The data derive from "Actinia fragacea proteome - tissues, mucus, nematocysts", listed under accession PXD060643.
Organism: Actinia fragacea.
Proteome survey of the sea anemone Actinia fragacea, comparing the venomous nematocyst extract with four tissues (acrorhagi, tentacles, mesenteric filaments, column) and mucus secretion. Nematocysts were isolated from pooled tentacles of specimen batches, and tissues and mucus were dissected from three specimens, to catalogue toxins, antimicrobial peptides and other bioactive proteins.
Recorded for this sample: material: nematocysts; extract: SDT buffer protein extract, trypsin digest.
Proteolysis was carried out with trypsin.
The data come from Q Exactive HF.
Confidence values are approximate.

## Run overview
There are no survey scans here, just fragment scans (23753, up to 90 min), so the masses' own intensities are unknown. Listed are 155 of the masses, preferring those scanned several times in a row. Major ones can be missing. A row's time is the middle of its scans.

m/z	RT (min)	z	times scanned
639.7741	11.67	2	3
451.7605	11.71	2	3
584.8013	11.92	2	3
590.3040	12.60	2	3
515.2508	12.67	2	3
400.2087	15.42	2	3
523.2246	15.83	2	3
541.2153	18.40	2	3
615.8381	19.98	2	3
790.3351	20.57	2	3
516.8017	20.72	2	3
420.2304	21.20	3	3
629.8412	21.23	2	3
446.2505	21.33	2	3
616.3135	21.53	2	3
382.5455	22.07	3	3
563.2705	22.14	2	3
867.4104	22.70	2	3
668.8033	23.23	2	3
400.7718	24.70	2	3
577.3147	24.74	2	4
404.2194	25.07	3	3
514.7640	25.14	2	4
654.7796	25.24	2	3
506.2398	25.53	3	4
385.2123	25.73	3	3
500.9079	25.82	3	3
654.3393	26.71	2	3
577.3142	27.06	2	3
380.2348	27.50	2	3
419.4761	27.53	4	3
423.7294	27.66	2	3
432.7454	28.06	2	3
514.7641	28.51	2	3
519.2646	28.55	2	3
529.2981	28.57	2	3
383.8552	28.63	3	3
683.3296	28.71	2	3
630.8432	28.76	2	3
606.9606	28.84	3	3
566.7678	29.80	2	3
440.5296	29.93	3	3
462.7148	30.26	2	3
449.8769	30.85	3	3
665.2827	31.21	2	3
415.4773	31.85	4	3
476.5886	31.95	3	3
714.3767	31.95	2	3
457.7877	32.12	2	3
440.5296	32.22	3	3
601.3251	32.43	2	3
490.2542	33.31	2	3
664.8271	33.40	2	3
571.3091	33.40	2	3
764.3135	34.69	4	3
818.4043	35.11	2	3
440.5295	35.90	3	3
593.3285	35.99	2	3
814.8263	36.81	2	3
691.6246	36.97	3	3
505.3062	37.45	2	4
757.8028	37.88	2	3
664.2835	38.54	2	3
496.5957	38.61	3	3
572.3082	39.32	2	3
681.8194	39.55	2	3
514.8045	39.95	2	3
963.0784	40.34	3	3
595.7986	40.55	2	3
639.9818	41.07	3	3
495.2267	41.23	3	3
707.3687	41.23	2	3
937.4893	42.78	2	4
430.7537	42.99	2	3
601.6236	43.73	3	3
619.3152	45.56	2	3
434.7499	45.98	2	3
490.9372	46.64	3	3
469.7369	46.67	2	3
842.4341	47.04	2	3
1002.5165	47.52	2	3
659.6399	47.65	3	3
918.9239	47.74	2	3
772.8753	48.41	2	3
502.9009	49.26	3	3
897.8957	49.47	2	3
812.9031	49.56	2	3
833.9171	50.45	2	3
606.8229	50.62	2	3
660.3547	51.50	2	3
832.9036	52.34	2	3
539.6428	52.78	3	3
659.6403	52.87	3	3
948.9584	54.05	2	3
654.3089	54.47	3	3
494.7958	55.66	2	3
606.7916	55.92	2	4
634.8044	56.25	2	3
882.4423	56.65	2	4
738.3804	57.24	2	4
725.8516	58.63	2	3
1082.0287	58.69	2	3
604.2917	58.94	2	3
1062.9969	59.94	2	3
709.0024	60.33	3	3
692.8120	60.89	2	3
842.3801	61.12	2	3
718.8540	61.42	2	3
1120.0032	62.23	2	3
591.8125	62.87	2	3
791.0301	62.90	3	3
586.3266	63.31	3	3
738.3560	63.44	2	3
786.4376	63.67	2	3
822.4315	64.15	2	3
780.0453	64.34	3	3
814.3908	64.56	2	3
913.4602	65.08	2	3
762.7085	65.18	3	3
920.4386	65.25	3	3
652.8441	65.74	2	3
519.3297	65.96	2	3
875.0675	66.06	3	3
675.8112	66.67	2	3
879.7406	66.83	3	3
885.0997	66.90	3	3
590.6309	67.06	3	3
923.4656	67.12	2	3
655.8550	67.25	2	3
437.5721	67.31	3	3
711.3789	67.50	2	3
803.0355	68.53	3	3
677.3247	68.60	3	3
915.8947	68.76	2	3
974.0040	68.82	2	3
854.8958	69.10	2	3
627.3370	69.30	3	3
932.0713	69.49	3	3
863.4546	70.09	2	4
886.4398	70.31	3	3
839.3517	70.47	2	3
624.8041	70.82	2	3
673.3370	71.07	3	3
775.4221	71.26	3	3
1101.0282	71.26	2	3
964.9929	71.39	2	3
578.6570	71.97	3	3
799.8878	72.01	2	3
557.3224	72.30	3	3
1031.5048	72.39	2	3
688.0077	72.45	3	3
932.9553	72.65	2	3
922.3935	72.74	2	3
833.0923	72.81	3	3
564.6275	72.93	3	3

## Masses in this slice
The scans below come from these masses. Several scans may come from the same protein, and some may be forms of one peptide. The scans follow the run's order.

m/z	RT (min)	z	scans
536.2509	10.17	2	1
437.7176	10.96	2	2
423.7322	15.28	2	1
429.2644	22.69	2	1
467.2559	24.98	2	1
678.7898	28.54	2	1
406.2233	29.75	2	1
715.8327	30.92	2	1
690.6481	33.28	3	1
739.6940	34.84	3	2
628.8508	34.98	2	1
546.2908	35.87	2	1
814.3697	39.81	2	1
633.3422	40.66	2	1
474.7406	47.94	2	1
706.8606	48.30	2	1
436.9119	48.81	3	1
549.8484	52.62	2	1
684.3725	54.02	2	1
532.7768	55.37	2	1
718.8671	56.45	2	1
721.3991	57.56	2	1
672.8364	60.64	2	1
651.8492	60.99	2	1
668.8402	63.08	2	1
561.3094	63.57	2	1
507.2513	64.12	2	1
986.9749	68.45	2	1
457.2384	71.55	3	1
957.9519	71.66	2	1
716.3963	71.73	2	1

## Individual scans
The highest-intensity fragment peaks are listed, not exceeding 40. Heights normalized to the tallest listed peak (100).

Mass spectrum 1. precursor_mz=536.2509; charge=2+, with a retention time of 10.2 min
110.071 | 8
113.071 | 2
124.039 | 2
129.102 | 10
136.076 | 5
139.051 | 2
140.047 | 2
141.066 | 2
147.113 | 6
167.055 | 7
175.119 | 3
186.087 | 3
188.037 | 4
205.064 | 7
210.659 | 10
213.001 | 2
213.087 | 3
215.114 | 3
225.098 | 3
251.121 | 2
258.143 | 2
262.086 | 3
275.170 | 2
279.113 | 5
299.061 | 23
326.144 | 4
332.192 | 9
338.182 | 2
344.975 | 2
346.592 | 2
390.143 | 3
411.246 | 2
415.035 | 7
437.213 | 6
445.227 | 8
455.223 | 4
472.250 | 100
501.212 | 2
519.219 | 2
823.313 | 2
Ranked matches: no reliable match

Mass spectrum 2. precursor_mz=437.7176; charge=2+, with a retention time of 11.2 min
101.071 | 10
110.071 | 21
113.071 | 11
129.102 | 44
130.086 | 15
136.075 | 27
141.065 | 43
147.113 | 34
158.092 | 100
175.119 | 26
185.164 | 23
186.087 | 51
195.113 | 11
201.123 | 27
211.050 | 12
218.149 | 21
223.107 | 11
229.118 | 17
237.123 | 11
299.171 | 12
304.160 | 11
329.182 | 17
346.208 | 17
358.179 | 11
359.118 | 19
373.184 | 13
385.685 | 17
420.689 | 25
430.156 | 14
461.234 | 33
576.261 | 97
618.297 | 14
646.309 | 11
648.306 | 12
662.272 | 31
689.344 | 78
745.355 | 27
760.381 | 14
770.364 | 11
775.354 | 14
Ranked matches:
1. NALDDQAK (firm)
Source protein: Signal peptidase complex subunit 2 (LOC116294862, A0A6P8I0J7, Actinia tenebrosa)
Labelled peaks:
- y1 +K, 147.113
- y2 +A, 218.149
- y3 +Q, 346.208
- y4 +D, 461.234
- y5 +D, 576.261
- y6 +L, 689.344
- y7 +A, 760.381
- b2 +NA, 186.087
- b3 +L, 299.171
- y1-18, 129.102
- y1-17, 130.086
- y2-17, 201.123
- y3-17, 329.182
- a2, 158.092
- internal-LD, 229.118
- internal-DDQ, 359.118
- internal-DDQA, 430.156
- imm. Q, 101.071

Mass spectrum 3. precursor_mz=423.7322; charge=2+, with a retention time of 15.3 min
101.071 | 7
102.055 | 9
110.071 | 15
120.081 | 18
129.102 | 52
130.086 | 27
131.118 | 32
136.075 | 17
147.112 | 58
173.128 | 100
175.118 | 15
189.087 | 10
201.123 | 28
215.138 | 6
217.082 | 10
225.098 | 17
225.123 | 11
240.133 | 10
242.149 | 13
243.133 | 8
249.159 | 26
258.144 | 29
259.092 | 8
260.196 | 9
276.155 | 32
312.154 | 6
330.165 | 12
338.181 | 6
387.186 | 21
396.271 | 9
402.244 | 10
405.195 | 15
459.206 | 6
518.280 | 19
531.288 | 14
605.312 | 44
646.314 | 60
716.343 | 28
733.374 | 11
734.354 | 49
Ranked matches:
1. LQSLEEK (good)
Source protein: Uncharacterized protein LOC116291411 (LOC116291411, A0A6P8HFA3, Actinia tenebrosa)
Labelled peaks:
- y1 +K, 147.112
- y2 +E, 276.155
- y3 +E, 405.195
- y4 +L, 518.280
- y5 +S, 605.312
- y6 +Q, 733.374
- b2 +LQ, 242.149
- y1-18, 129.102
- y1-17, 130.086
- y2-18, 258.144
- y3-18, 387.186
- y6-17, 716.343
- b2-17, 225.123
- b3-17, 312.154
- internal-SLE, 330.165
- internal-SLEE, 459.206
- imm. Q, 101.071
- imm. E, 102.055

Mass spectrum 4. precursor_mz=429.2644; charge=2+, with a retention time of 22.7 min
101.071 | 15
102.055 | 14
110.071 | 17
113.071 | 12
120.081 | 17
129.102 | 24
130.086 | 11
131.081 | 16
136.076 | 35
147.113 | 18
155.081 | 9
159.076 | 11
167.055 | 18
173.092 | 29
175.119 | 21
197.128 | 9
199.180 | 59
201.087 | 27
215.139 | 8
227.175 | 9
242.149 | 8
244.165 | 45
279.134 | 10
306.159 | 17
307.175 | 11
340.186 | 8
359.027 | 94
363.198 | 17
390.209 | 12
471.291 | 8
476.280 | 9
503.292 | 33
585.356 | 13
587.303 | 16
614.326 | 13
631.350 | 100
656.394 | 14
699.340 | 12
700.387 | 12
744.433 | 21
Ranked matches:
1. IIQIQSR (firm)
Source protein: CDK5 regulatory subunit-associated protein 3-like (LOC116293494, A0A6P8HP18, Actinia tenebrosa)
Labelled peaks:
- y1 +R, 175.119
- y3 +QS, 390.209
- y4 +I, 503.292
- y5 +Q, 631.350
- y6 +I, 744.433
- b2 +II, 227.175
- y5-17, 614.326
- y5-18(2+), 307.175
- a2, 199.180
- imm. Q, 101.071

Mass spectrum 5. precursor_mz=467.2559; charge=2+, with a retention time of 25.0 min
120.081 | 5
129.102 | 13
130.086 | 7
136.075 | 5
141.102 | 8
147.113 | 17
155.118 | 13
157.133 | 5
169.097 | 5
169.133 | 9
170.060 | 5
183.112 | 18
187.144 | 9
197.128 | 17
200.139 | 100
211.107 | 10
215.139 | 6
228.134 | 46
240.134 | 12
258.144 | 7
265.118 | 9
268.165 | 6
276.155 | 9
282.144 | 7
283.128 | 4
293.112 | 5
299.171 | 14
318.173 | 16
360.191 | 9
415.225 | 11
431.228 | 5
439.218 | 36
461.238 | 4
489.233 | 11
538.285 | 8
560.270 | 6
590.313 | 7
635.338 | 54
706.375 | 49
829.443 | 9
Ranked matches:
1. NLAPVYEK (firm)
Source protein: protein disulfide-isomerase (LOC116305384, A0A6P8IV09, Actinia tenebrosa)
Labelled peaks:
- y1 +K, 147.113
- y2 +E, 276.155
- y3 +Y, 439.218
- y4 +V, 538.285
- y5 +P, 635.338
- y5(2+), 318.173
- y6 +A, 706.375
- b2 +NL, 228.134
- b3 +A, 299.171
- y1-18, 129.102
- y1-17, 130.086
- y2-18, 258.144
- b2-17, 211.107
- b3-17, 282.144
- a2, 200.139
- internal-AP-28, 141.102
- internal-AP, 169.097
- internal-PV-28, 169.133
- internal-PV, 197.128
- internal-YE-28, 265.118
- internal-APV, 268.165
- internal-YE, 293.112
- internal-PVY, 360.191
- internal-APVY, 431.228
- internal-PVYE, 489.233
- imm. Y, 136.075

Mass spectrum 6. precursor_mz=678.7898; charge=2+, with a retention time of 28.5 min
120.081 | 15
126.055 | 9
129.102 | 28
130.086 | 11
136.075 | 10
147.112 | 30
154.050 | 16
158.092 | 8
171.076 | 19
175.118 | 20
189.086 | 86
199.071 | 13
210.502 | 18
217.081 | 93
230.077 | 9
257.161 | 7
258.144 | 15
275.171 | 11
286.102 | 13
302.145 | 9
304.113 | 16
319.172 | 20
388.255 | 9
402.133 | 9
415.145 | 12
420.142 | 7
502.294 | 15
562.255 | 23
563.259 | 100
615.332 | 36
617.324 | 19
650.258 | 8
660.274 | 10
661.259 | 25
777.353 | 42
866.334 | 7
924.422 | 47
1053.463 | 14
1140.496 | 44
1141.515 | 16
Ranked matches:
1. SESEFC(cam)DNLQK (firm)
Source protein: Nck-associated protein 1 homolog isoform X2 (LOC116294716, A0A6P8I037, Actinia tenebrosa)
Labelled peaks:
- y1 +K, 147.112
- y2 +Q, 275.171
- y3 +L, 388.255
- y4 +N, 502.294
- y5 +D, 617.324
- y6 +C(cam), 777.353
- y7 +F, 924.422
- y8 +E, 1053.463
- y9 +S, 1140.496
- b2 +SE, 217.081
- b3 +S, 304.113
- y1-18, 129.102
- y1-17, 130.086
- y2-18, 257.161
- y2-17, 258.144
- b2-18, 199.071
- b3-18, 286.102
- b4-18, 415.145
- a2, 189.086
- internal-DN, 230.077
- imm. F, 120.081

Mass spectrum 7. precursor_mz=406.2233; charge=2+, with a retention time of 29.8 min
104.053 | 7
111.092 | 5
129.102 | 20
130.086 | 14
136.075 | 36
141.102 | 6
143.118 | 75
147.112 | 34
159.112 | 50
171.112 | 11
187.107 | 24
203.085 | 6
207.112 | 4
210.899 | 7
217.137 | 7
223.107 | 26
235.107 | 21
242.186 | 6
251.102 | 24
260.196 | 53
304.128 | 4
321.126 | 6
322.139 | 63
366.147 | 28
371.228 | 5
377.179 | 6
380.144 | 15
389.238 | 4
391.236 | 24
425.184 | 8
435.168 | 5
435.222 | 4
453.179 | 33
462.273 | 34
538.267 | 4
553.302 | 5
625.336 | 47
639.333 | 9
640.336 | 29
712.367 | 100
Ranked matches:
1. VSYAMIK (firm)
Source protein: Uncharacterized protein LOC116297774 (LOC116297774, A0A6P8I9T8, Actinia tenebrosa)
Labelled peaks:
- y1 +K, 147.112
- y2 +I, 260.196
- y3 +M, 391.236
- y4 +A, 462.273
- y5 +Y, 625.336
- y6 +S, 712.367
- b2 +VS, 187.107
- y1-18, 129.102
- y1-17, 130.086
- y2-18, 242.186
- a2, 159.112
- internal-AM, 203.085
- internal-YA-28, 207.112
- internal-SY-28, 223.107
- internal-YA, 235.107
- internal-SY, 251.102
- internal-SYA-18, 304.128
- internal-SYA, 322.139
- internal-YAM, 366.147
- internal-SYAM, 453.179
- imm. M, 104.053
- imm. Y, 136.075

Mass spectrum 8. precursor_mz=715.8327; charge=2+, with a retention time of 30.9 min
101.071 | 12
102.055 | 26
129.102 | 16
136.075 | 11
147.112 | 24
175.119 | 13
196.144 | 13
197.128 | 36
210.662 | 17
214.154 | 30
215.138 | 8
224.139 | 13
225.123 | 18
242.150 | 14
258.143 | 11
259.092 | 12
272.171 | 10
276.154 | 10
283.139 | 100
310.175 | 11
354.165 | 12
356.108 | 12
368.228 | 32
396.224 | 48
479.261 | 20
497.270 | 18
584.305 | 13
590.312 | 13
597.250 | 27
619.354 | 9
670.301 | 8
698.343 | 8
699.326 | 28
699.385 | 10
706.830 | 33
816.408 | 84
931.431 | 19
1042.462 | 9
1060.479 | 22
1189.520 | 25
Ranked matches:
1. QLEEDPENSLEK (firm)
Source protein: Uncharacterized protein LOC116291411 (LOC116291411, A0A6P8HFA3, Actinia tenebrosa)
Labelled peaks:
- y1 +K, 147.112
- y2 +E, 276.154
- y5 +NSL, 590.312
- y7 +PE, 816.408
- y8 +D, 931.431
- y9 +E, 1060.479
- y10 +E, 1189.520
- b2 +QL, 242.150
- y1-18, 129.102
- y2-18, 258.143
- y9-18, 1042.462
- b2-18, 224.139
- b2-17, 225.123
- b3-17, 354.165
- b5-18, 597.250
- a1, 101.071
- a2, 214.154
- precursor-18(2+), 706.830
- internal-EE, 259.092
- internal-PENSLE, 670.301
- imm. E, 102.055

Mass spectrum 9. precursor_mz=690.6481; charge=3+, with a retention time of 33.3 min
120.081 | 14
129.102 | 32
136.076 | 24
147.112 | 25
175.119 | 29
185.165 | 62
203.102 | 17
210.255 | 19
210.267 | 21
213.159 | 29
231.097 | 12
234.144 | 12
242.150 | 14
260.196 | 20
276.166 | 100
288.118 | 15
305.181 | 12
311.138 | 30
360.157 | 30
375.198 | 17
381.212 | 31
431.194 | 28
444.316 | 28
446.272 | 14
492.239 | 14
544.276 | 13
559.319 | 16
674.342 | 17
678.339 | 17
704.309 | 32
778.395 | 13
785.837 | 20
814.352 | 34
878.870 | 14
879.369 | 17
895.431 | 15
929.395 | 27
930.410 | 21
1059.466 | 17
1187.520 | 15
Ranked matches:
1. VLTEGYGYQEDHSVTDTR (good)
Source protein: Signal peptidase complex subunit 2 (LOC116294862, A0A6P8I0J7, Actinia tenebrosa)
Labelled peaks:
- y1 +R, 175.119
- y2 +T, 276.166
- y4 +TD, 492.239
- y6 +SV, 678.339
- y9 +EDH, 1059.466
- y10 +Q, 1187.520
- y12(2+) +GY, 704.309
- y13(2+) +Y, 785.837
- y14(2+) +G, 814.352
- y15(2+) +E, 878.870
- y16(2+) +T, 929.395
- b2 +VL, 213.159
- a2, 185.165
- internal-TE-28, 203.102
- internal-TE, 231.097
- internal-TEG, 288.118
- imm. Y, 136.076
- y15(2+) M+1, 879.369

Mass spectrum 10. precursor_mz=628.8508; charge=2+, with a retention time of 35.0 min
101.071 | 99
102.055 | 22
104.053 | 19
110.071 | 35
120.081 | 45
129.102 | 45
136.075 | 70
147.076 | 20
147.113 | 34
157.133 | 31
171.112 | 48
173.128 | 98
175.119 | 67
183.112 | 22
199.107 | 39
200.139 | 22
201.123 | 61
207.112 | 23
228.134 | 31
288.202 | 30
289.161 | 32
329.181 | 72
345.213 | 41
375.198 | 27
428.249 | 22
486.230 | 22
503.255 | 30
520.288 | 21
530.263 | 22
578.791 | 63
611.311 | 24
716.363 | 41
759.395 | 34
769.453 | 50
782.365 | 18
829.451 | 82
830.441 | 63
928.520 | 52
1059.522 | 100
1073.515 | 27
Ranked matches:
1. SLQVLNVQNNK (firm)
Source protein: E3 ubiquitin-protein ligase LRSAM1-like (LOC116308137, A0A6P8J3Z9, Actinia tenebrosa)
Labelled peaks:
- y1 +K, 147.113
- y3 +NN, 375.198
- y4 +Q, 503.255
- y6 +NV, 716.363
- y7 +L, 829.451
- y8 +V, 928.520
- b2 +SL, 201.123
- b3 +Q, 329.181
- b4 +V, 428.249
- y1-18, 129.102
- y4-17, 486.230
- b2-18, 183.112
- a2, 173.128
- imm. Q, 101.071

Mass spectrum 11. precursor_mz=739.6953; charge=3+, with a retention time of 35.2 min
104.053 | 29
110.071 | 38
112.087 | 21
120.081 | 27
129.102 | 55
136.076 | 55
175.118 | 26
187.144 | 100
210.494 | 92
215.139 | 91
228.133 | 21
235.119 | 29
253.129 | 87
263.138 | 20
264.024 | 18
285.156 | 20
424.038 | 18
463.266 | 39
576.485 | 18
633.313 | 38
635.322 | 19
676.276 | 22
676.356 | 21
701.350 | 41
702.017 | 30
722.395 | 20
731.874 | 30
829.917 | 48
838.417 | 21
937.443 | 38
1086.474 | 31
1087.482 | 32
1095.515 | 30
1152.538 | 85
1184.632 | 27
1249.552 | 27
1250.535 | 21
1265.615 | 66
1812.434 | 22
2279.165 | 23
Ranked matches: unknown

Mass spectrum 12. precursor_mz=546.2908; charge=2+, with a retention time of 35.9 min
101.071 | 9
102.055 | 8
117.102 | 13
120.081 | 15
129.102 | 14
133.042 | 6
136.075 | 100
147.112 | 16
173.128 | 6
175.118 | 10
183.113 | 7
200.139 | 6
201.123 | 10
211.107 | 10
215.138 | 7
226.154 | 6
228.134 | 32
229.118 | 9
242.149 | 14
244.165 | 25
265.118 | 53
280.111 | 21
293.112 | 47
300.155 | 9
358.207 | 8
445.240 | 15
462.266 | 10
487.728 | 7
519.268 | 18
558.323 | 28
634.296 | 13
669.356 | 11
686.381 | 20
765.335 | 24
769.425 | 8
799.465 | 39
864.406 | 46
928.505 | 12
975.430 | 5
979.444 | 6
Ranked matches:
1. YELQLSNPK (firm)
Source protein: Pre-mRNA-processing-splicing factor 8 (LOC116305004, A0A6P8IXB1, Actinia tenebrosa)
Labelled peaks:
- y1 +K, 147.112
- y2 +P, 244.165
- y3 +N, 358.207
- y4 +S, 445.240
- y5 +L, 558.323
- y6 +Q, 686.381
- y7 +L, 799.465
- y8 +E, 928.505
- b2 +YE, 293.112
- y1-18, 129.102
- y2-18, 226.154
- y6-17, 669.356
- a2, 265.118
- internal-LS-28, 173.128
- internal-LS-18, 183.113
- internal-LS, 201.123
- internal-LQ, 242.149
- imm. Q, 101.071
- imm. E, 102.055
- imm. Y, 136.075

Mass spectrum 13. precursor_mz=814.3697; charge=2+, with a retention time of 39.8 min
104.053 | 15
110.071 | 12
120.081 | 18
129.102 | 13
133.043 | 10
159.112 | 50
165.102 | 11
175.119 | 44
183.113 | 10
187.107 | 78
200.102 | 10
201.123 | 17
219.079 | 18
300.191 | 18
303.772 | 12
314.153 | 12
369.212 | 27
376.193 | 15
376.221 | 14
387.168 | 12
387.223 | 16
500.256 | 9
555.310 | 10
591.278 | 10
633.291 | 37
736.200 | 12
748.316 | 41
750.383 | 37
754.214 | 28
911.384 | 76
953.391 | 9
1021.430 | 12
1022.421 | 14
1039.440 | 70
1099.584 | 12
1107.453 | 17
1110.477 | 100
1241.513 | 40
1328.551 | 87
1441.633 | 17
Ranked matches:
1. SVISMAQYDQENSR (firm)
Source protein: Nck-associated protein 1 homolog isoform X2 (LOC116294716, A0A6P8I037, Actinia tenebrosa)
Labelled peaks:
- y1 +R, 175.119
- y3 +NS, 376.193
- y5 +QE, 633.291
- y6 +D, 748.316
- y7 +Y, 911.384
- y8 +Q, 1039.440
- y9 +A, 1110.477
- y10 +M, 1241.513
- y11 +S, 1328.551
- y12 +I, 1441.633
- b2 +SV, 187.107
- b3 +I, 300.191
- b4 +S, 387.223
- y8-18, 1021.430
- y8-17, 1022.421
- b4-18, 369.212
- b5-18, 500.256
- a2, 159.112
- internal-IS-18, 183.113
- internal-AQ, 200.102
- internal-IS, 201.123
- internal-SM, 219.079
- imm. M, 104.053

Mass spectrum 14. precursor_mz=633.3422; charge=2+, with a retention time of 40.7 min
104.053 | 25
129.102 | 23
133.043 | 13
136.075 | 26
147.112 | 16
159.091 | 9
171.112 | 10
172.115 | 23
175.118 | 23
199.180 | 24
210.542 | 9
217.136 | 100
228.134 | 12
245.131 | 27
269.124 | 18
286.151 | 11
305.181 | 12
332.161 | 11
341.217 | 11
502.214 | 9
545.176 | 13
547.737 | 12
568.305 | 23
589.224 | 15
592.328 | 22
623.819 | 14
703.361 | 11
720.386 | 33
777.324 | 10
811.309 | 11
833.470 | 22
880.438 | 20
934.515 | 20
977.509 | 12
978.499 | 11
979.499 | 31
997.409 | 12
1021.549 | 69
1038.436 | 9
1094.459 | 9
Ranked matches:
1. MLSTIQSSLSAK (firm)
Source protein: Ubiquitin carboxyl-terminal hydrolase (LOC116305570, A0A6P8IWA9, Actinia tenebrosa)
Labelled peaks:
- y1 +K, 147.112
- y3 +SA, 305.181
- y6 +SSL, 592.328
- y7 +Q, 720.386
- y8 +I, 833.470
- y9 +T, 934.515
- y10 +S, 1021.549
- b2 +ML, 245.131
- b3 +S, 332.161
- y1-18, 129.102
- y7-17, 703.361
- a2, 217.136
- imm. M, 104.053

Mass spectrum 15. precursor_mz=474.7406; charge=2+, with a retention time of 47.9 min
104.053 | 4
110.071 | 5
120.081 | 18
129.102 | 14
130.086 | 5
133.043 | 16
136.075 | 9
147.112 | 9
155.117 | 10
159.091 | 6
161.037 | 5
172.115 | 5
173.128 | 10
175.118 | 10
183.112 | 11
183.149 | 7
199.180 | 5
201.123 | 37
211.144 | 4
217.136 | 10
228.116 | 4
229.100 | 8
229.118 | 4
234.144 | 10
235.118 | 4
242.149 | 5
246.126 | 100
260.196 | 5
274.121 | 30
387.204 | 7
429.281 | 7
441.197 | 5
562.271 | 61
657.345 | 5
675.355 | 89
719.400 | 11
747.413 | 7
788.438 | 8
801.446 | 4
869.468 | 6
Ranked matches:
1. C(cam)LLSGWGR (firm)
Source protein: Chymotrypsinogen A-like (LOC116302839, A0A6P8INZ1, Actinia tenebrosa)
Labelled peaks:
- y1 +R, 175.118
- y5, 562.271
- y6 +L, 675.355
- y7 +L, 788.438
- b2 +C(cam)L, 274.121
- b3 +L, 387.204
- y6-18, 657.345
- a1, 133.043
- a2, 246.126
- internal-LS-28, 173.128
- internal-LS-18, 183.112
- internal-LS, 201.123
- imm. W, 159.091

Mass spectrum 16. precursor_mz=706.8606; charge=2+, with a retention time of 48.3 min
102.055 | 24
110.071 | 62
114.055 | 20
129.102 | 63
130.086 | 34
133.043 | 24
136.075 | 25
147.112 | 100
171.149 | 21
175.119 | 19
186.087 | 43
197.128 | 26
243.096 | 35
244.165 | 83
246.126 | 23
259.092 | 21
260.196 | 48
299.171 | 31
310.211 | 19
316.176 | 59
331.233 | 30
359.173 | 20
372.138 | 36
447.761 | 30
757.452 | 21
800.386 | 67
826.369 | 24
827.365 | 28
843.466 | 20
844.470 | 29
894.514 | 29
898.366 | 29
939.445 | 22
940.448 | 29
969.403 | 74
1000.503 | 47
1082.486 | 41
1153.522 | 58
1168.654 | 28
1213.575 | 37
Ranked matches:
1. (ac)-AEEFHQNALALK (firm)
Source protein: Protein unc-45 homolog B (LOC116306886, A0A6P8J088, Actinia tenebrosa)
Labelled peaks:
- y1 +K, 147.112
- y2 +L, 260.196
- y3 +A, 331.233
- y7, 757.452
- y8 +H, 894.514
- y8(2+), 447.761
- b1 +(ac)-A, 114.055
- b2 +E, 243.096
- b3 +E, 372.138
- b7, 898.366
- b8 +A, 969.403
- b9 +L, 1082.486
- b10 +A, 1153.522
- y1-18, 129.102
- y1-17, 130.086
- internal-NA, 186.087
- internal-EE, 259.092
- internal-NAL, 299.171
- imm. E, 102.055
- imm. H, 110.071

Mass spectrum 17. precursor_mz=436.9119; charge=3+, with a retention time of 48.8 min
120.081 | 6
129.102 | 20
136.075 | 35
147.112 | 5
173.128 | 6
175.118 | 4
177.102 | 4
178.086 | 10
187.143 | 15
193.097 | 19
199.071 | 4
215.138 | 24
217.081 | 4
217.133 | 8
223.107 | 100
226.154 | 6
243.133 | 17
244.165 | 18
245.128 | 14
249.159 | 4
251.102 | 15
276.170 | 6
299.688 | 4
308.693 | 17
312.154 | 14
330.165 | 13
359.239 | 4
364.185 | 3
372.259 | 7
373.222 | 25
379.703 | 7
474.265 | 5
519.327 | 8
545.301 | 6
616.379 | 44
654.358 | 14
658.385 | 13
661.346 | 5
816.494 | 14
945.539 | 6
Ranked matches:
1. SYLESLPFKPK (firm)
Source protein: Mitogen-activated protein kinase (LOC116289672, A0A6P8H7T1, Actinia tenebrosa)
Labelled peaks:
- y1 +K, 147.112
- y2 +P, 244.165
- y3 +K, 372.259
- y4 +F, 519.327
- y5 +P, 616.379
- y5(2+), 308.693
- y7 +SL, 816.494
- y8 +E, 945.539
- b2 +SY, 251.102
- b3 +L, 364.185
- y1-18, 129.102
- y2-18, 226.154
- a2, 223.107
- internal-ES-18, 199.071
- internal-LE-28, 215.138
- internal-ES, 217.081
- internal-PF-28, 217.133
- internal-LE, 243.133
- internal-PF, 245.128
- internal-FK, 276.170
- internal-LES-18, 312.154
- internal-LES, 330.165
- internal-PFK, 373.222
- imm. F, 120.081
- imm. Y, 136.075

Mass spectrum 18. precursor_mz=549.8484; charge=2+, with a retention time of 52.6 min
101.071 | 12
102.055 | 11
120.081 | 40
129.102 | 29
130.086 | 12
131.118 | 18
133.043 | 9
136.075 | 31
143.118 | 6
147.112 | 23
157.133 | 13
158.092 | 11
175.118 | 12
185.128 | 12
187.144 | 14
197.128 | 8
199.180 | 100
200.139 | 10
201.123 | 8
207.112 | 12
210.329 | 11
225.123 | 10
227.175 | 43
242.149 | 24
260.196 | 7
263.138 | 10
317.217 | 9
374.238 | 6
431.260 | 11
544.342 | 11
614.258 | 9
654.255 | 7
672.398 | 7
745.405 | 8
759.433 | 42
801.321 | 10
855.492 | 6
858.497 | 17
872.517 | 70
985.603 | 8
Ranked matches:
1. LILSQLNGLK (firm)
Source protein: Nck-associated protein 1 homolog isoform X2 (LOC116294716, A0A6P8I037, Actinia tenebrosa)
Labelled peaks:
- y1 +K, 147.112
- y2 +L, 260.196
- y3 +G, 317.217
- y4 +N, 431.260
- y5 +L, 544.342
- y6 +Q, 672.398
- y7 +S, 759.433
- y8 +L, 872.517
- y9 +I, 985.603
- b2 +LI, 227.175
- y1-18, 129.102
- y1-17, 130.086
- y8-17, 855.492
- a2, 199.180
- internal-LS, 201.123
- internal-QL, 242.149
- imm. Q, 101.071

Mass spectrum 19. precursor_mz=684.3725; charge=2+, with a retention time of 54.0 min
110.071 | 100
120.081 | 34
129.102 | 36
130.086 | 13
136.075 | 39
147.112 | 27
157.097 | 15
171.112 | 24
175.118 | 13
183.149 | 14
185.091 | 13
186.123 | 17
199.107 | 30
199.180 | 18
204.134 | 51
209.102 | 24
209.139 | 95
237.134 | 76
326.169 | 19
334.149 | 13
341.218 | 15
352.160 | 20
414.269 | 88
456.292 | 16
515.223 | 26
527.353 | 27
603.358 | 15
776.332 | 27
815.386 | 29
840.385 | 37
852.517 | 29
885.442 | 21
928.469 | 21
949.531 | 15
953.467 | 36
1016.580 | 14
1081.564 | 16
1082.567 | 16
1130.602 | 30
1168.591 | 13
Ranked matches:
1. HVDYPLDLPIGK at M+1 (firm)
Source protein: Ubiquitin carboxyl-terminal hydrolase (LOC116305570, A0A6P8IWA9, Actinia tenebrosa)
Labelled peaks:
- y1 +K, 147.112
- y2 +G, 204.134
- y4 +PI, 414.269
- y5 +L, 527.353
- y8 +PLD, 852.517
- y10 +DY, 1130.602
- b2 +HV, 237.134
- b3 +D, 352.160
- b4 +Y, 515.223
- b7 +PLD, 840.385
- b8 +L, 953.467
- y1-18, 129.102
- y1-17, 130.086
- y2-18, 186.123
- b3-18, 334.149
- a2, 209.139
- internal-IG, 171.112
- internal-PLD, 326.169
- imm. H, 110.071
- imm. Y, 136.075

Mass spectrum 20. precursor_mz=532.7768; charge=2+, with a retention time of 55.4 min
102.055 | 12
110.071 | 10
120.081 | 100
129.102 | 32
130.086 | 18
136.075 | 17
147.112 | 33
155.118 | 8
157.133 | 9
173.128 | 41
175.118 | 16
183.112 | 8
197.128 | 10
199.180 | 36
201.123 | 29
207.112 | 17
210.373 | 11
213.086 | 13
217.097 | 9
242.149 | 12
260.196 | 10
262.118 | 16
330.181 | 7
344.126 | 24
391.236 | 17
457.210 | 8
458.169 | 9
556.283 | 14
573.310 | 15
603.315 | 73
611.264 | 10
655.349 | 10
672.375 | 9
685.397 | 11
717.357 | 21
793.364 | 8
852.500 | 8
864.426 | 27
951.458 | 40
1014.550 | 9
Ranked matches:
1. LSFNPDMLK (firm)
Source protein: Gamma-aminobutyric acid receptor subunit beta (LOC116302028, A0A6P8IJV7, Actinia tenebrosa)
Labelled peaks:
- y1 +K, 147.112
- y2 +L, 260.196
- y3 +M, 391.236
- y5 +PD, 603.315
- y6 +N, 717.357
- y7 +F, 864.426
- y8 +S, 951.458
- b2 +LS, 201.123
- y1-18, 129.102
- y1-17, 130.086
- b2-18, 183.112
- b3-18, 330.181
- a2, 173.128
- internal-PD, 213.086
- internal-FN, 262.118
- internal-PDM, 344.126
- internal-PDML, 457.210
- internal-NPDM, 458.169
- imm. F, 120.081

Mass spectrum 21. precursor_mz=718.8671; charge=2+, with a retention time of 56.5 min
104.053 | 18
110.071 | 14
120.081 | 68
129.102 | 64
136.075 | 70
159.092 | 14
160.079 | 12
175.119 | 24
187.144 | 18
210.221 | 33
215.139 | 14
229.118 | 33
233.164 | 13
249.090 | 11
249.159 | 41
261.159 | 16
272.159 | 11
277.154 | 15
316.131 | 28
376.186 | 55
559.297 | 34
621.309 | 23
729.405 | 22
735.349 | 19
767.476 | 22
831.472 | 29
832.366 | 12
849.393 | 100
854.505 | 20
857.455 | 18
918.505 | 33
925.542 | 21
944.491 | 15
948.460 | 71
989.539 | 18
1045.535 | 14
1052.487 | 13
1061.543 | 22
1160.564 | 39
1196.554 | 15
Ranked matches:
1. IDFLVNNGGGQFR (firm)
Source protein: Peroxisomal trans-2-enoyl-CoA reductase (LOC116296697, A0A6P8I7F3, Actinia tenebrosa)
Labelled peaks:
- y1 +R, 175.119
- y6, 621.309
- y7 +N, 735.349
- y8 +N, 849.393
- y9 +V, 948.460
- y10 +L, 1061.543
- b2 +ID, 229.118
- b3 +F, 376.186
- y8-17, 832.366
- imm. F, 120.081

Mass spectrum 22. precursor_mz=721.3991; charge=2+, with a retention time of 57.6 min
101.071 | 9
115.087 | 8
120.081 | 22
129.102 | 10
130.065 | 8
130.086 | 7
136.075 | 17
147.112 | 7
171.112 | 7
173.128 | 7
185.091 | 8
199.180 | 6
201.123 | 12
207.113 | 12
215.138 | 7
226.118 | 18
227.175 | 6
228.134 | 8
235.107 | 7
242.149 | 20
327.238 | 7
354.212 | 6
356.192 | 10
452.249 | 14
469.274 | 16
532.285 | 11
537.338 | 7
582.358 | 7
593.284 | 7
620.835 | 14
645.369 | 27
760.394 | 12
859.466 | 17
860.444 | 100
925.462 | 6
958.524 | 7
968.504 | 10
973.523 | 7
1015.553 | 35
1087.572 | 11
Ranked matches:
1. IGAINIPGLSTGSNK (good)
Source protein: Dedicator of cytokinesis protein 7-like (LOC116301701, A0A6P8IJN2, Actinia tenebrosa)
Labelled peaks:
- y1 +K, 147.112
- y6, 593.284
- y9 +PGL, 860.444
- y10 +I, 973.523
- y11 +N, 1087.572
- b2 +IG, 171.112
- b3 +A, 242.149
- b5 +IN, 469.274
- b6 +I, 582.358
- y1-18, 129.102
- y1-17, 130.086
- b5-17, 452.249
- internal-GAIN, 356.192

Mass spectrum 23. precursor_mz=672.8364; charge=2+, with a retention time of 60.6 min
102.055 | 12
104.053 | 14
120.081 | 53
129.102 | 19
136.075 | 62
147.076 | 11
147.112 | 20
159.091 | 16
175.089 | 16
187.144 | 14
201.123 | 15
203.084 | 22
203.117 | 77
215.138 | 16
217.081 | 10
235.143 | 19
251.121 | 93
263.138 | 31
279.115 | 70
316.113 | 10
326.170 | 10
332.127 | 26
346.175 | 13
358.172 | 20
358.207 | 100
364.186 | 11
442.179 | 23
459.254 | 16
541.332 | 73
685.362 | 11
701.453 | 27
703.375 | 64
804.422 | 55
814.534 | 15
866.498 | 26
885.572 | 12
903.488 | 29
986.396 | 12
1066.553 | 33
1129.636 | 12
Ranked matches:
1. FMYVTPFTPGGK (firm)
Source protein: Dedicator of cytokinesis protein 7-like (LOC116301701, A0A6P8IJN2, Actinia tenebrosa)
Labelled peaks:
- y1 +K, 147.112
- y4 +PGG, 358.207
- y5 +T, 459.254
- y7 +PF, 703.375
- y8 +T, 804.422
- y9 +V, 903.488
- y10 +Y, 1066.553
- b2 +FM, 279.115
- b3 +Y, 442.179
- y1-18, 129.102
- y7-18, 685.362
- a2, 251.121
- internal-VT, 201.123
- internal-YV-28, 235.143
- internal-YV, 263.138
- internal-TPF, 346.175
- internal-YVT, 364.186
- imm. M, 104.053
- imm. F, 120.081
- imm. Y, 136.075

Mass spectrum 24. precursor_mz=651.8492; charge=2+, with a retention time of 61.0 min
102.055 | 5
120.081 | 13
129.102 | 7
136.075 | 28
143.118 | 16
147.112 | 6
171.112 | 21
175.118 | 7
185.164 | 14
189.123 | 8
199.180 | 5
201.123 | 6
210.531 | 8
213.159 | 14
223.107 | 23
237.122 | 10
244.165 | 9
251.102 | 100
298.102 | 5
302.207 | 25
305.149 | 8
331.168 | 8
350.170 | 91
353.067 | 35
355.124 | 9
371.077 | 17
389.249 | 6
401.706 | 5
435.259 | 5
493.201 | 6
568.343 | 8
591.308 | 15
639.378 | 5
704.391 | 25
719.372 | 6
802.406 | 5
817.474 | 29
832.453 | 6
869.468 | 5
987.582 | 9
Ranked matches:
1. EDAGLLLSDTLR (firm)
Source protein: hydroxyacid-oxoacid transhydrogenase (LOC116290005, A0A6P8HB39, Actinia tenebrosa)
Labelled peaks:
- y1 +R, 175.118
- y3 +TL, 389.249
- y5 +SD, 591.308
- y6 +L, 704.391
- y7 +L, 817.474
- y9 +GL, 987.582
- b3-18, 298.102
- b4-18, 355.124
- a1, 102.055

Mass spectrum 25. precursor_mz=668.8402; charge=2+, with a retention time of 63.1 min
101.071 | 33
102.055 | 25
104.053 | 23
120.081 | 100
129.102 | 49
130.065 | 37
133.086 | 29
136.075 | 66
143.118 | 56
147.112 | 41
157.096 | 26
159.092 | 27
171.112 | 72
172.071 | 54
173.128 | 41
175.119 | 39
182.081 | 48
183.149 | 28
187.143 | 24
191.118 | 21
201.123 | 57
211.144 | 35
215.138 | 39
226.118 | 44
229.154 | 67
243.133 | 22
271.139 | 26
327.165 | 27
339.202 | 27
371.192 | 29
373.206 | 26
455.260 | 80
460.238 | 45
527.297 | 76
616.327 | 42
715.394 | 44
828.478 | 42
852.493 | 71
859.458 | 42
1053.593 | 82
Ranked matches: no confident match
Seems to contain ions of: GLLPQLVGVSPEK [z=2] - y1 147.112, b2 171.112, y3 373.206, y4 460.238, y6 616.327, y7 715.394, y8 828.478, y10 1053.593

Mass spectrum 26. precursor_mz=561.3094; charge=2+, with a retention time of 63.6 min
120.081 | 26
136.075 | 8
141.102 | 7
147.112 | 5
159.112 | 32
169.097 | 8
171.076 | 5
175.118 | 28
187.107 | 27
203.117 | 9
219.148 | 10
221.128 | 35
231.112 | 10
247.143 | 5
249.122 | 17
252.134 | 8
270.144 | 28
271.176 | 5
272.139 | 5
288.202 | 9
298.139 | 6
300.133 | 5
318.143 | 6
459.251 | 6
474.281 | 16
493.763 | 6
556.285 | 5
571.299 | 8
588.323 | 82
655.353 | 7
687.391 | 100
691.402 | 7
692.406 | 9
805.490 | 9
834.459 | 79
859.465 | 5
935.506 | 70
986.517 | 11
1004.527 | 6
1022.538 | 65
Ranked matches:
1. VSTFVNWLR (firm)
Source protein: Chymotrypsinogen A-like (LOC116302839, A0A6P8INZ1, Actinia tenebrosa)
Labelled peaks:
- y1 +R, 175.118
- y2 +L, 288.202
- y3 +W, 474.281
- y4 +N, 588.323
- y5 +V, 687.391
- y6 +F, 834.459
- y7 +T, 935.506
- y8 +S, 1022.538
- b2 +VS, 187.107
- y2-17, 271.176
- y4-17, 571.299
- y7-18(2+), 459.251
- y8-18, 1004.527
- b2-18, 169.097
- b3-18, 270.144
- a2, 159.112
- internal-FV-28, 219.148
- internal-TF-28, 221.128
- internal-TF-18, 231.112
- internal-FV, 247.143
- internal-TF, 249.122
- imm. F, 120.081

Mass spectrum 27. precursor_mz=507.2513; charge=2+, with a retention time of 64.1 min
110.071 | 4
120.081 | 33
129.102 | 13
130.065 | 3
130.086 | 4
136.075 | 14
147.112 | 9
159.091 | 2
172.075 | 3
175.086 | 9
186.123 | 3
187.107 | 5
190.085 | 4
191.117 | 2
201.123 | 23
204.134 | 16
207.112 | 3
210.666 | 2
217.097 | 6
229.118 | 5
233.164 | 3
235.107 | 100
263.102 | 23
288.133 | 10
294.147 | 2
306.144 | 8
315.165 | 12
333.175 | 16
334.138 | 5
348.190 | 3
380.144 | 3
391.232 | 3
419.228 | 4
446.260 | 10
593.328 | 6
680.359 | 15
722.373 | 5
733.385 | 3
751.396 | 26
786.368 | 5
Ranked matches:
1. DFASFIEGK (firm)
Source protein: protein disulfide-isomerase (LOC116305384, A0A6P8IV09, Actinia tenebrosa)
Labelled peaks:
- y1 +K, 147.112
- y2 +G, 204.134
- y3 +E, 333.175
- y4 +I, 446.260
- y5 +F, 593.328
- y6 +S, 680.359
- y7 +A, 751.396
- b2 +DF, 263.102
- b3 +A, 334.138
- y1-18, 129.102
- y1-17, 130.086
- y2-18, 186.123
- y2-17, 187.107
- y3-18, 315.165
- y7-18, 733.385
- a2, 235.107
- a3, 306.144
- internal-SFI, 348.190
- internal-ASFI, 419.228
- imm. F, 120.081

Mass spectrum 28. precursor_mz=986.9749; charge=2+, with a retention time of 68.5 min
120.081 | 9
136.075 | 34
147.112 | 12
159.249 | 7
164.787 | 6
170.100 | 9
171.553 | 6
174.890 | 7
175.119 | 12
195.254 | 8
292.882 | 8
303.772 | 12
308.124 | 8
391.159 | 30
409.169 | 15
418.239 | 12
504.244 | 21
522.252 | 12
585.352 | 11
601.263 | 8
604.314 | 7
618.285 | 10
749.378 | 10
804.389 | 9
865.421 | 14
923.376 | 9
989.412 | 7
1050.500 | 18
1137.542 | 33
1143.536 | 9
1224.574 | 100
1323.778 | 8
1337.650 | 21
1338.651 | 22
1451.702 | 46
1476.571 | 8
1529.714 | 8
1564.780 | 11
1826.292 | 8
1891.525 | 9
Ranked matches:
1. SGYTINISSGQFNWSGVR (firm)
Source protein: Uncharacterized protein LOC116297774 (LOC116297774, A0A6P8I9T8, Actinia tenebrosa)
Labelled peaks:
- y1 +R, 175.119
- y4 +SGV, 418.239
- y5 +W, 604.314
- y7 +FN, 865.421
- y9 +GQ, 1050.500
- y10 +S, 1137.542
- y11 +S, 1224.574
- y12 +I, 1337.650
- y13 +N, 1451.702
- y14 +I, 1564.780
- b3 +SGY, 308.124
- b4 +T, 409.169
- b5 +I, 522.252
- b7 +NI, 749.378
- b4-18, 391.159
- b5-18, 504.244
- b6-18, 618.285
- imm. F, 120.081
- imm. Y, 136.075
- y12 M+1, 1338.651

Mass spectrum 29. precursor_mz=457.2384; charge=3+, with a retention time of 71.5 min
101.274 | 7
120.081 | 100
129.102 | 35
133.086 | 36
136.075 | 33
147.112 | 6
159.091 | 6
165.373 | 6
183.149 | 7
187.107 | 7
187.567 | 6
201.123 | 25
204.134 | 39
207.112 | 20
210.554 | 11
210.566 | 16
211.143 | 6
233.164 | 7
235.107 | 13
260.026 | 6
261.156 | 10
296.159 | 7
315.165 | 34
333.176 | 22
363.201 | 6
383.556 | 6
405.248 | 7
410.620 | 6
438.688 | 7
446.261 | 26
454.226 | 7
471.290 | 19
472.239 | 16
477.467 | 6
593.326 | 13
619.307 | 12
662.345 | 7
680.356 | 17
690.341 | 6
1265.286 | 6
Relative to scan 27, this peptide measures about 356.21 Da heavier. The peaks in common include scan 27's y1, y2, y3, y4, y5 and y6. Shifted by that mass: that scan's b2 to 619.307 (b5 here), b3 to 690.341 (b6 here).
Ranked matches:
1. DLKDFASFIEGK (firm)
Source protein: protein disulfide-isomerase (LOC116305384, A0A6P8IV09, Actinia tenebrosa)
Labelled peaks:
- y1 +K, 147.112
- y2 +G, 204.134
- y3 +E, 333.176
- y4 +I, 446.261
- y5 +F, 593.326
- y6 +S, 680.356
- b4, 472.239
- b5 +F, 619.307
- b6 +A, 690.341
- y1-18, 129.102
- y2-17, 187.107
- y3-18, 315.165
- y6-18, 662.345
- b4-18, 454.226
- a2, 201.123
- internal-SF-28, 207.112
- internal-SF, 235.107
- imm. F, 120.081

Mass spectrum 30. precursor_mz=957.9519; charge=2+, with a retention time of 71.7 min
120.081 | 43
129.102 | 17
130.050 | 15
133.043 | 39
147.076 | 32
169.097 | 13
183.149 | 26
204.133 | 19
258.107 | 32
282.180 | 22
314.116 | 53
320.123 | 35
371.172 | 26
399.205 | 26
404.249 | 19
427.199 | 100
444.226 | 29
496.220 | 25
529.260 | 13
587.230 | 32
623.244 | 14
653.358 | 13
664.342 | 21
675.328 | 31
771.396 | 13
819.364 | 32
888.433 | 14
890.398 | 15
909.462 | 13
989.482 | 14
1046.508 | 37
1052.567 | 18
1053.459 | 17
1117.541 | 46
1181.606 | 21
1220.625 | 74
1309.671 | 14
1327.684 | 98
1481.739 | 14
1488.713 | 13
Ranked matches: no peptide assigned

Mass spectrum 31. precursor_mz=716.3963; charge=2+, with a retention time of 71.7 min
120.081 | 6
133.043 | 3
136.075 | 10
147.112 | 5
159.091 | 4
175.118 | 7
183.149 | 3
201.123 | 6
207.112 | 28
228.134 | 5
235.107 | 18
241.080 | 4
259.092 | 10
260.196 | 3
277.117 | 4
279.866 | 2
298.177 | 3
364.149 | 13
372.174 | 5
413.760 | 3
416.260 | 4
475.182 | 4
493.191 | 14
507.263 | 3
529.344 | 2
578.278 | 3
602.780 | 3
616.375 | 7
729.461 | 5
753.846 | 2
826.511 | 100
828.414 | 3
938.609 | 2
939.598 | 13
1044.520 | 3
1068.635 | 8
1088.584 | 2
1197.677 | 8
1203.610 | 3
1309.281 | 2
Ranked matches: unidentified

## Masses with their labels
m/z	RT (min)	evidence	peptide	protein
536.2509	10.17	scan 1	unassigned	-
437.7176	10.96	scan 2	NALDDQAK	Signal peptidase complex subunit 2 (A0A6P8I0J7)
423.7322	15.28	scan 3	LQSLEEK	Uncharacterized protein LOC116291411 (A0A6P8HFA3)
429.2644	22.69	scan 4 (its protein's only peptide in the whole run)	IIQIQSR	CDK5 regulatory subunit-associated protein 3-like (A0A6P8HP18) (rests on one peptide)
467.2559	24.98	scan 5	NLAPVYEK	protein disulfide-isomerase (A0A6P8IV09)
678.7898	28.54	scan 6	SESEFC(cam)DNLQK	Nck-associated protein 1 homolog isoform X2 (A0A6P8I037)
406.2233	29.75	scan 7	VSYAMIK	Uncharacterized protein LOC116297774 (A0A6P8I9T8)
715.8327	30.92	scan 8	QLEEDPENSLEK	Uncharacterized protein LOC116291411 (A0A6P8HFA3)
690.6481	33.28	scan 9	VLTEGYGYQEDHSVTDTR	Signal peptidase complex subunit 2 (A0A6P8I0J7)
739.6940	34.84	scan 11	unassigned	-
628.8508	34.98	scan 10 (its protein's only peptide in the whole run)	SLQVLNVQNNK	E3 ubiquitin-protein ligase LRSAM1-like (A0A6P8J3Z9) (rests on one peptide)
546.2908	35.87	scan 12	YELQLSNPK	Pre-mRNA-processing-splicing factor 8 (A0A6P8IXB1)
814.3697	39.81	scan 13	SVISMAQYDQENSR	Nck-associated protein 1 homolog isoform X2 (A0A6P8I037)
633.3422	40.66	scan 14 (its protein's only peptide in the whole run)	MLSTIQSSLSAK	Ubiquitin carboxyl-terminal hydrolase (A0A6P8IWA9) (rests on one peptide)
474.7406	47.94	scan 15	C(cam)LLSGWGR	Chymotrypsinogen A-like (A0A6P8INZ1)
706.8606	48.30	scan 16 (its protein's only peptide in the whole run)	(ac)-AEEFHQNALALK	Protein unc-45 homolog B (A0A6P8J088) (rests on one peptide)
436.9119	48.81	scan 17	SYLESLPFKPK	Mitogen-activated protein kinase (A0A6P8H7T1)
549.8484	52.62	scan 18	LILSQLNGLK	Nck-associated protein 1 homolog isoform X2 (A0A6P8I037)
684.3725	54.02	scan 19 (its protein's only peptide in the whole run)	HVDYPLDLPIGK at M+1	Ubiquitin carboxyl-terminal hydrolase (A0A6P8IWA9) (rests on one peptide)
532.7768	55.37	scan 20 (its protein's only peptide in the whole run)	LSFNPDMLK	Gamma-aminobutyric acid receptor subunit beta (A0A6P8IJV7) (rests on one peptide)
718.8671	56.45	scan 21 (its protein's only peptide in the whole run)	IDFLVNNGGGQFR	Peroxisomal trans-2-enoyl-CoA reductase (A0A6P8I7F3) (rests on one peptide)
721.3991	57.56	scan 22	IGAINIPGLSTGSNK	Dedicator of cytokinesis protein 7-like (A0A6P8IJN2)
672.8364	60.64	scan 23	FMYVTPFTPGGK	Dedicator of cytokinesis protein 7-like (A0A6P8IJN2)
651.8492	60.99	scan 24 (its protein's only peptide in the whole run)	EDAGLLLSDTLR	hydroxyacid-oxoacid transhydrogenase (A0A6P8HB39) (rests on one peptide)
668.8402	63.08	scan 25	unassigned	-
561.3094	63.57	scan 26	VSTFVNWLR	Chymotrypsinogen A-like (A0A6P8INZ1)
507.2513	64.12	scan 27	DFASFIEGK	protein disulfide-isomerase (A0A6P8IV09)
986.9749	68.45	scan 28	SGYTINISSGQFNWSGVR	Uncharacterized protein LOC116297774 (A0A6P8I9T8)
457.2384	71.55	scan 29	DLKDFASFIEGK	protein disulfide-isomerase (A0A6P8IV09)
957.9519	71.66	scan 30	unassigned	-
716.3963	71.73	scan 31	unassigned	-

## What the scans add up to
- Scans 2 and 9: 2 peptides of Signal peptidase complex subunit 2 (LOC116294862, A0A6P8I0J7, Actinia tenebrosa). These scans cover residues 36-43 and 45-62 of its 203 residues.
- Scans 3 and 8: 2 peptides of Uncharacterized protein LOC116291411 (LOC116291411, A0A6P8HFA3, Actinia tenebrosa). These scans cover residues 581-587 and 590-601 of its 628 residues.
- Scans 5, 27 and 29: 3 peptides of protein disulfide-isomerase (LOC116305384, A0A6P8IV09, Actinia tenebrosa). These scans cover residues 118-129 and 176-183 of its 364 residues.
- Scans 6, 13 and 18: 3 peptides of Nck-associated protein 1 homolog isoform X2 (LOC116294716, A0A6P8I037, Actinia tenebrosa). These scans cover residues 717-730, 1002-1012 and 1039-1048 of its 1436 residues.
- Scans 7 and 28: 2 peptides of Uncharacterized protein LOC116297774 (LOC116297774, A0A6P8I9T8, Actinia tenebrosa). These scans cover residues 63-87 of its 171 residues.
- Scans 14 and 19: 2 peptides of Ubiquitin carboxyl-terminal hydrolase (LOC116305570, A0A6P8IWA9, Actinia tenebrosa). These scans cover residues 478-489 and 678-689 of its 773 residues.
- Scans 15 and 26: 2 peptides of Chymotrypsinogen A-like (LOC116302839, A0A6P8INZ1, Actinia tenebrosa). These scans cover residues 161-168 and 259-267 of its 274 residues.
- Scans 22 and 23: 2 peptides of Dedicator of cytokinesis protein 7-like (LOC116301701, A0A6P8IJN2, Actinia tenebrosa). These scans cover residues 977-991 and 1904-1915 of its 2114 residues.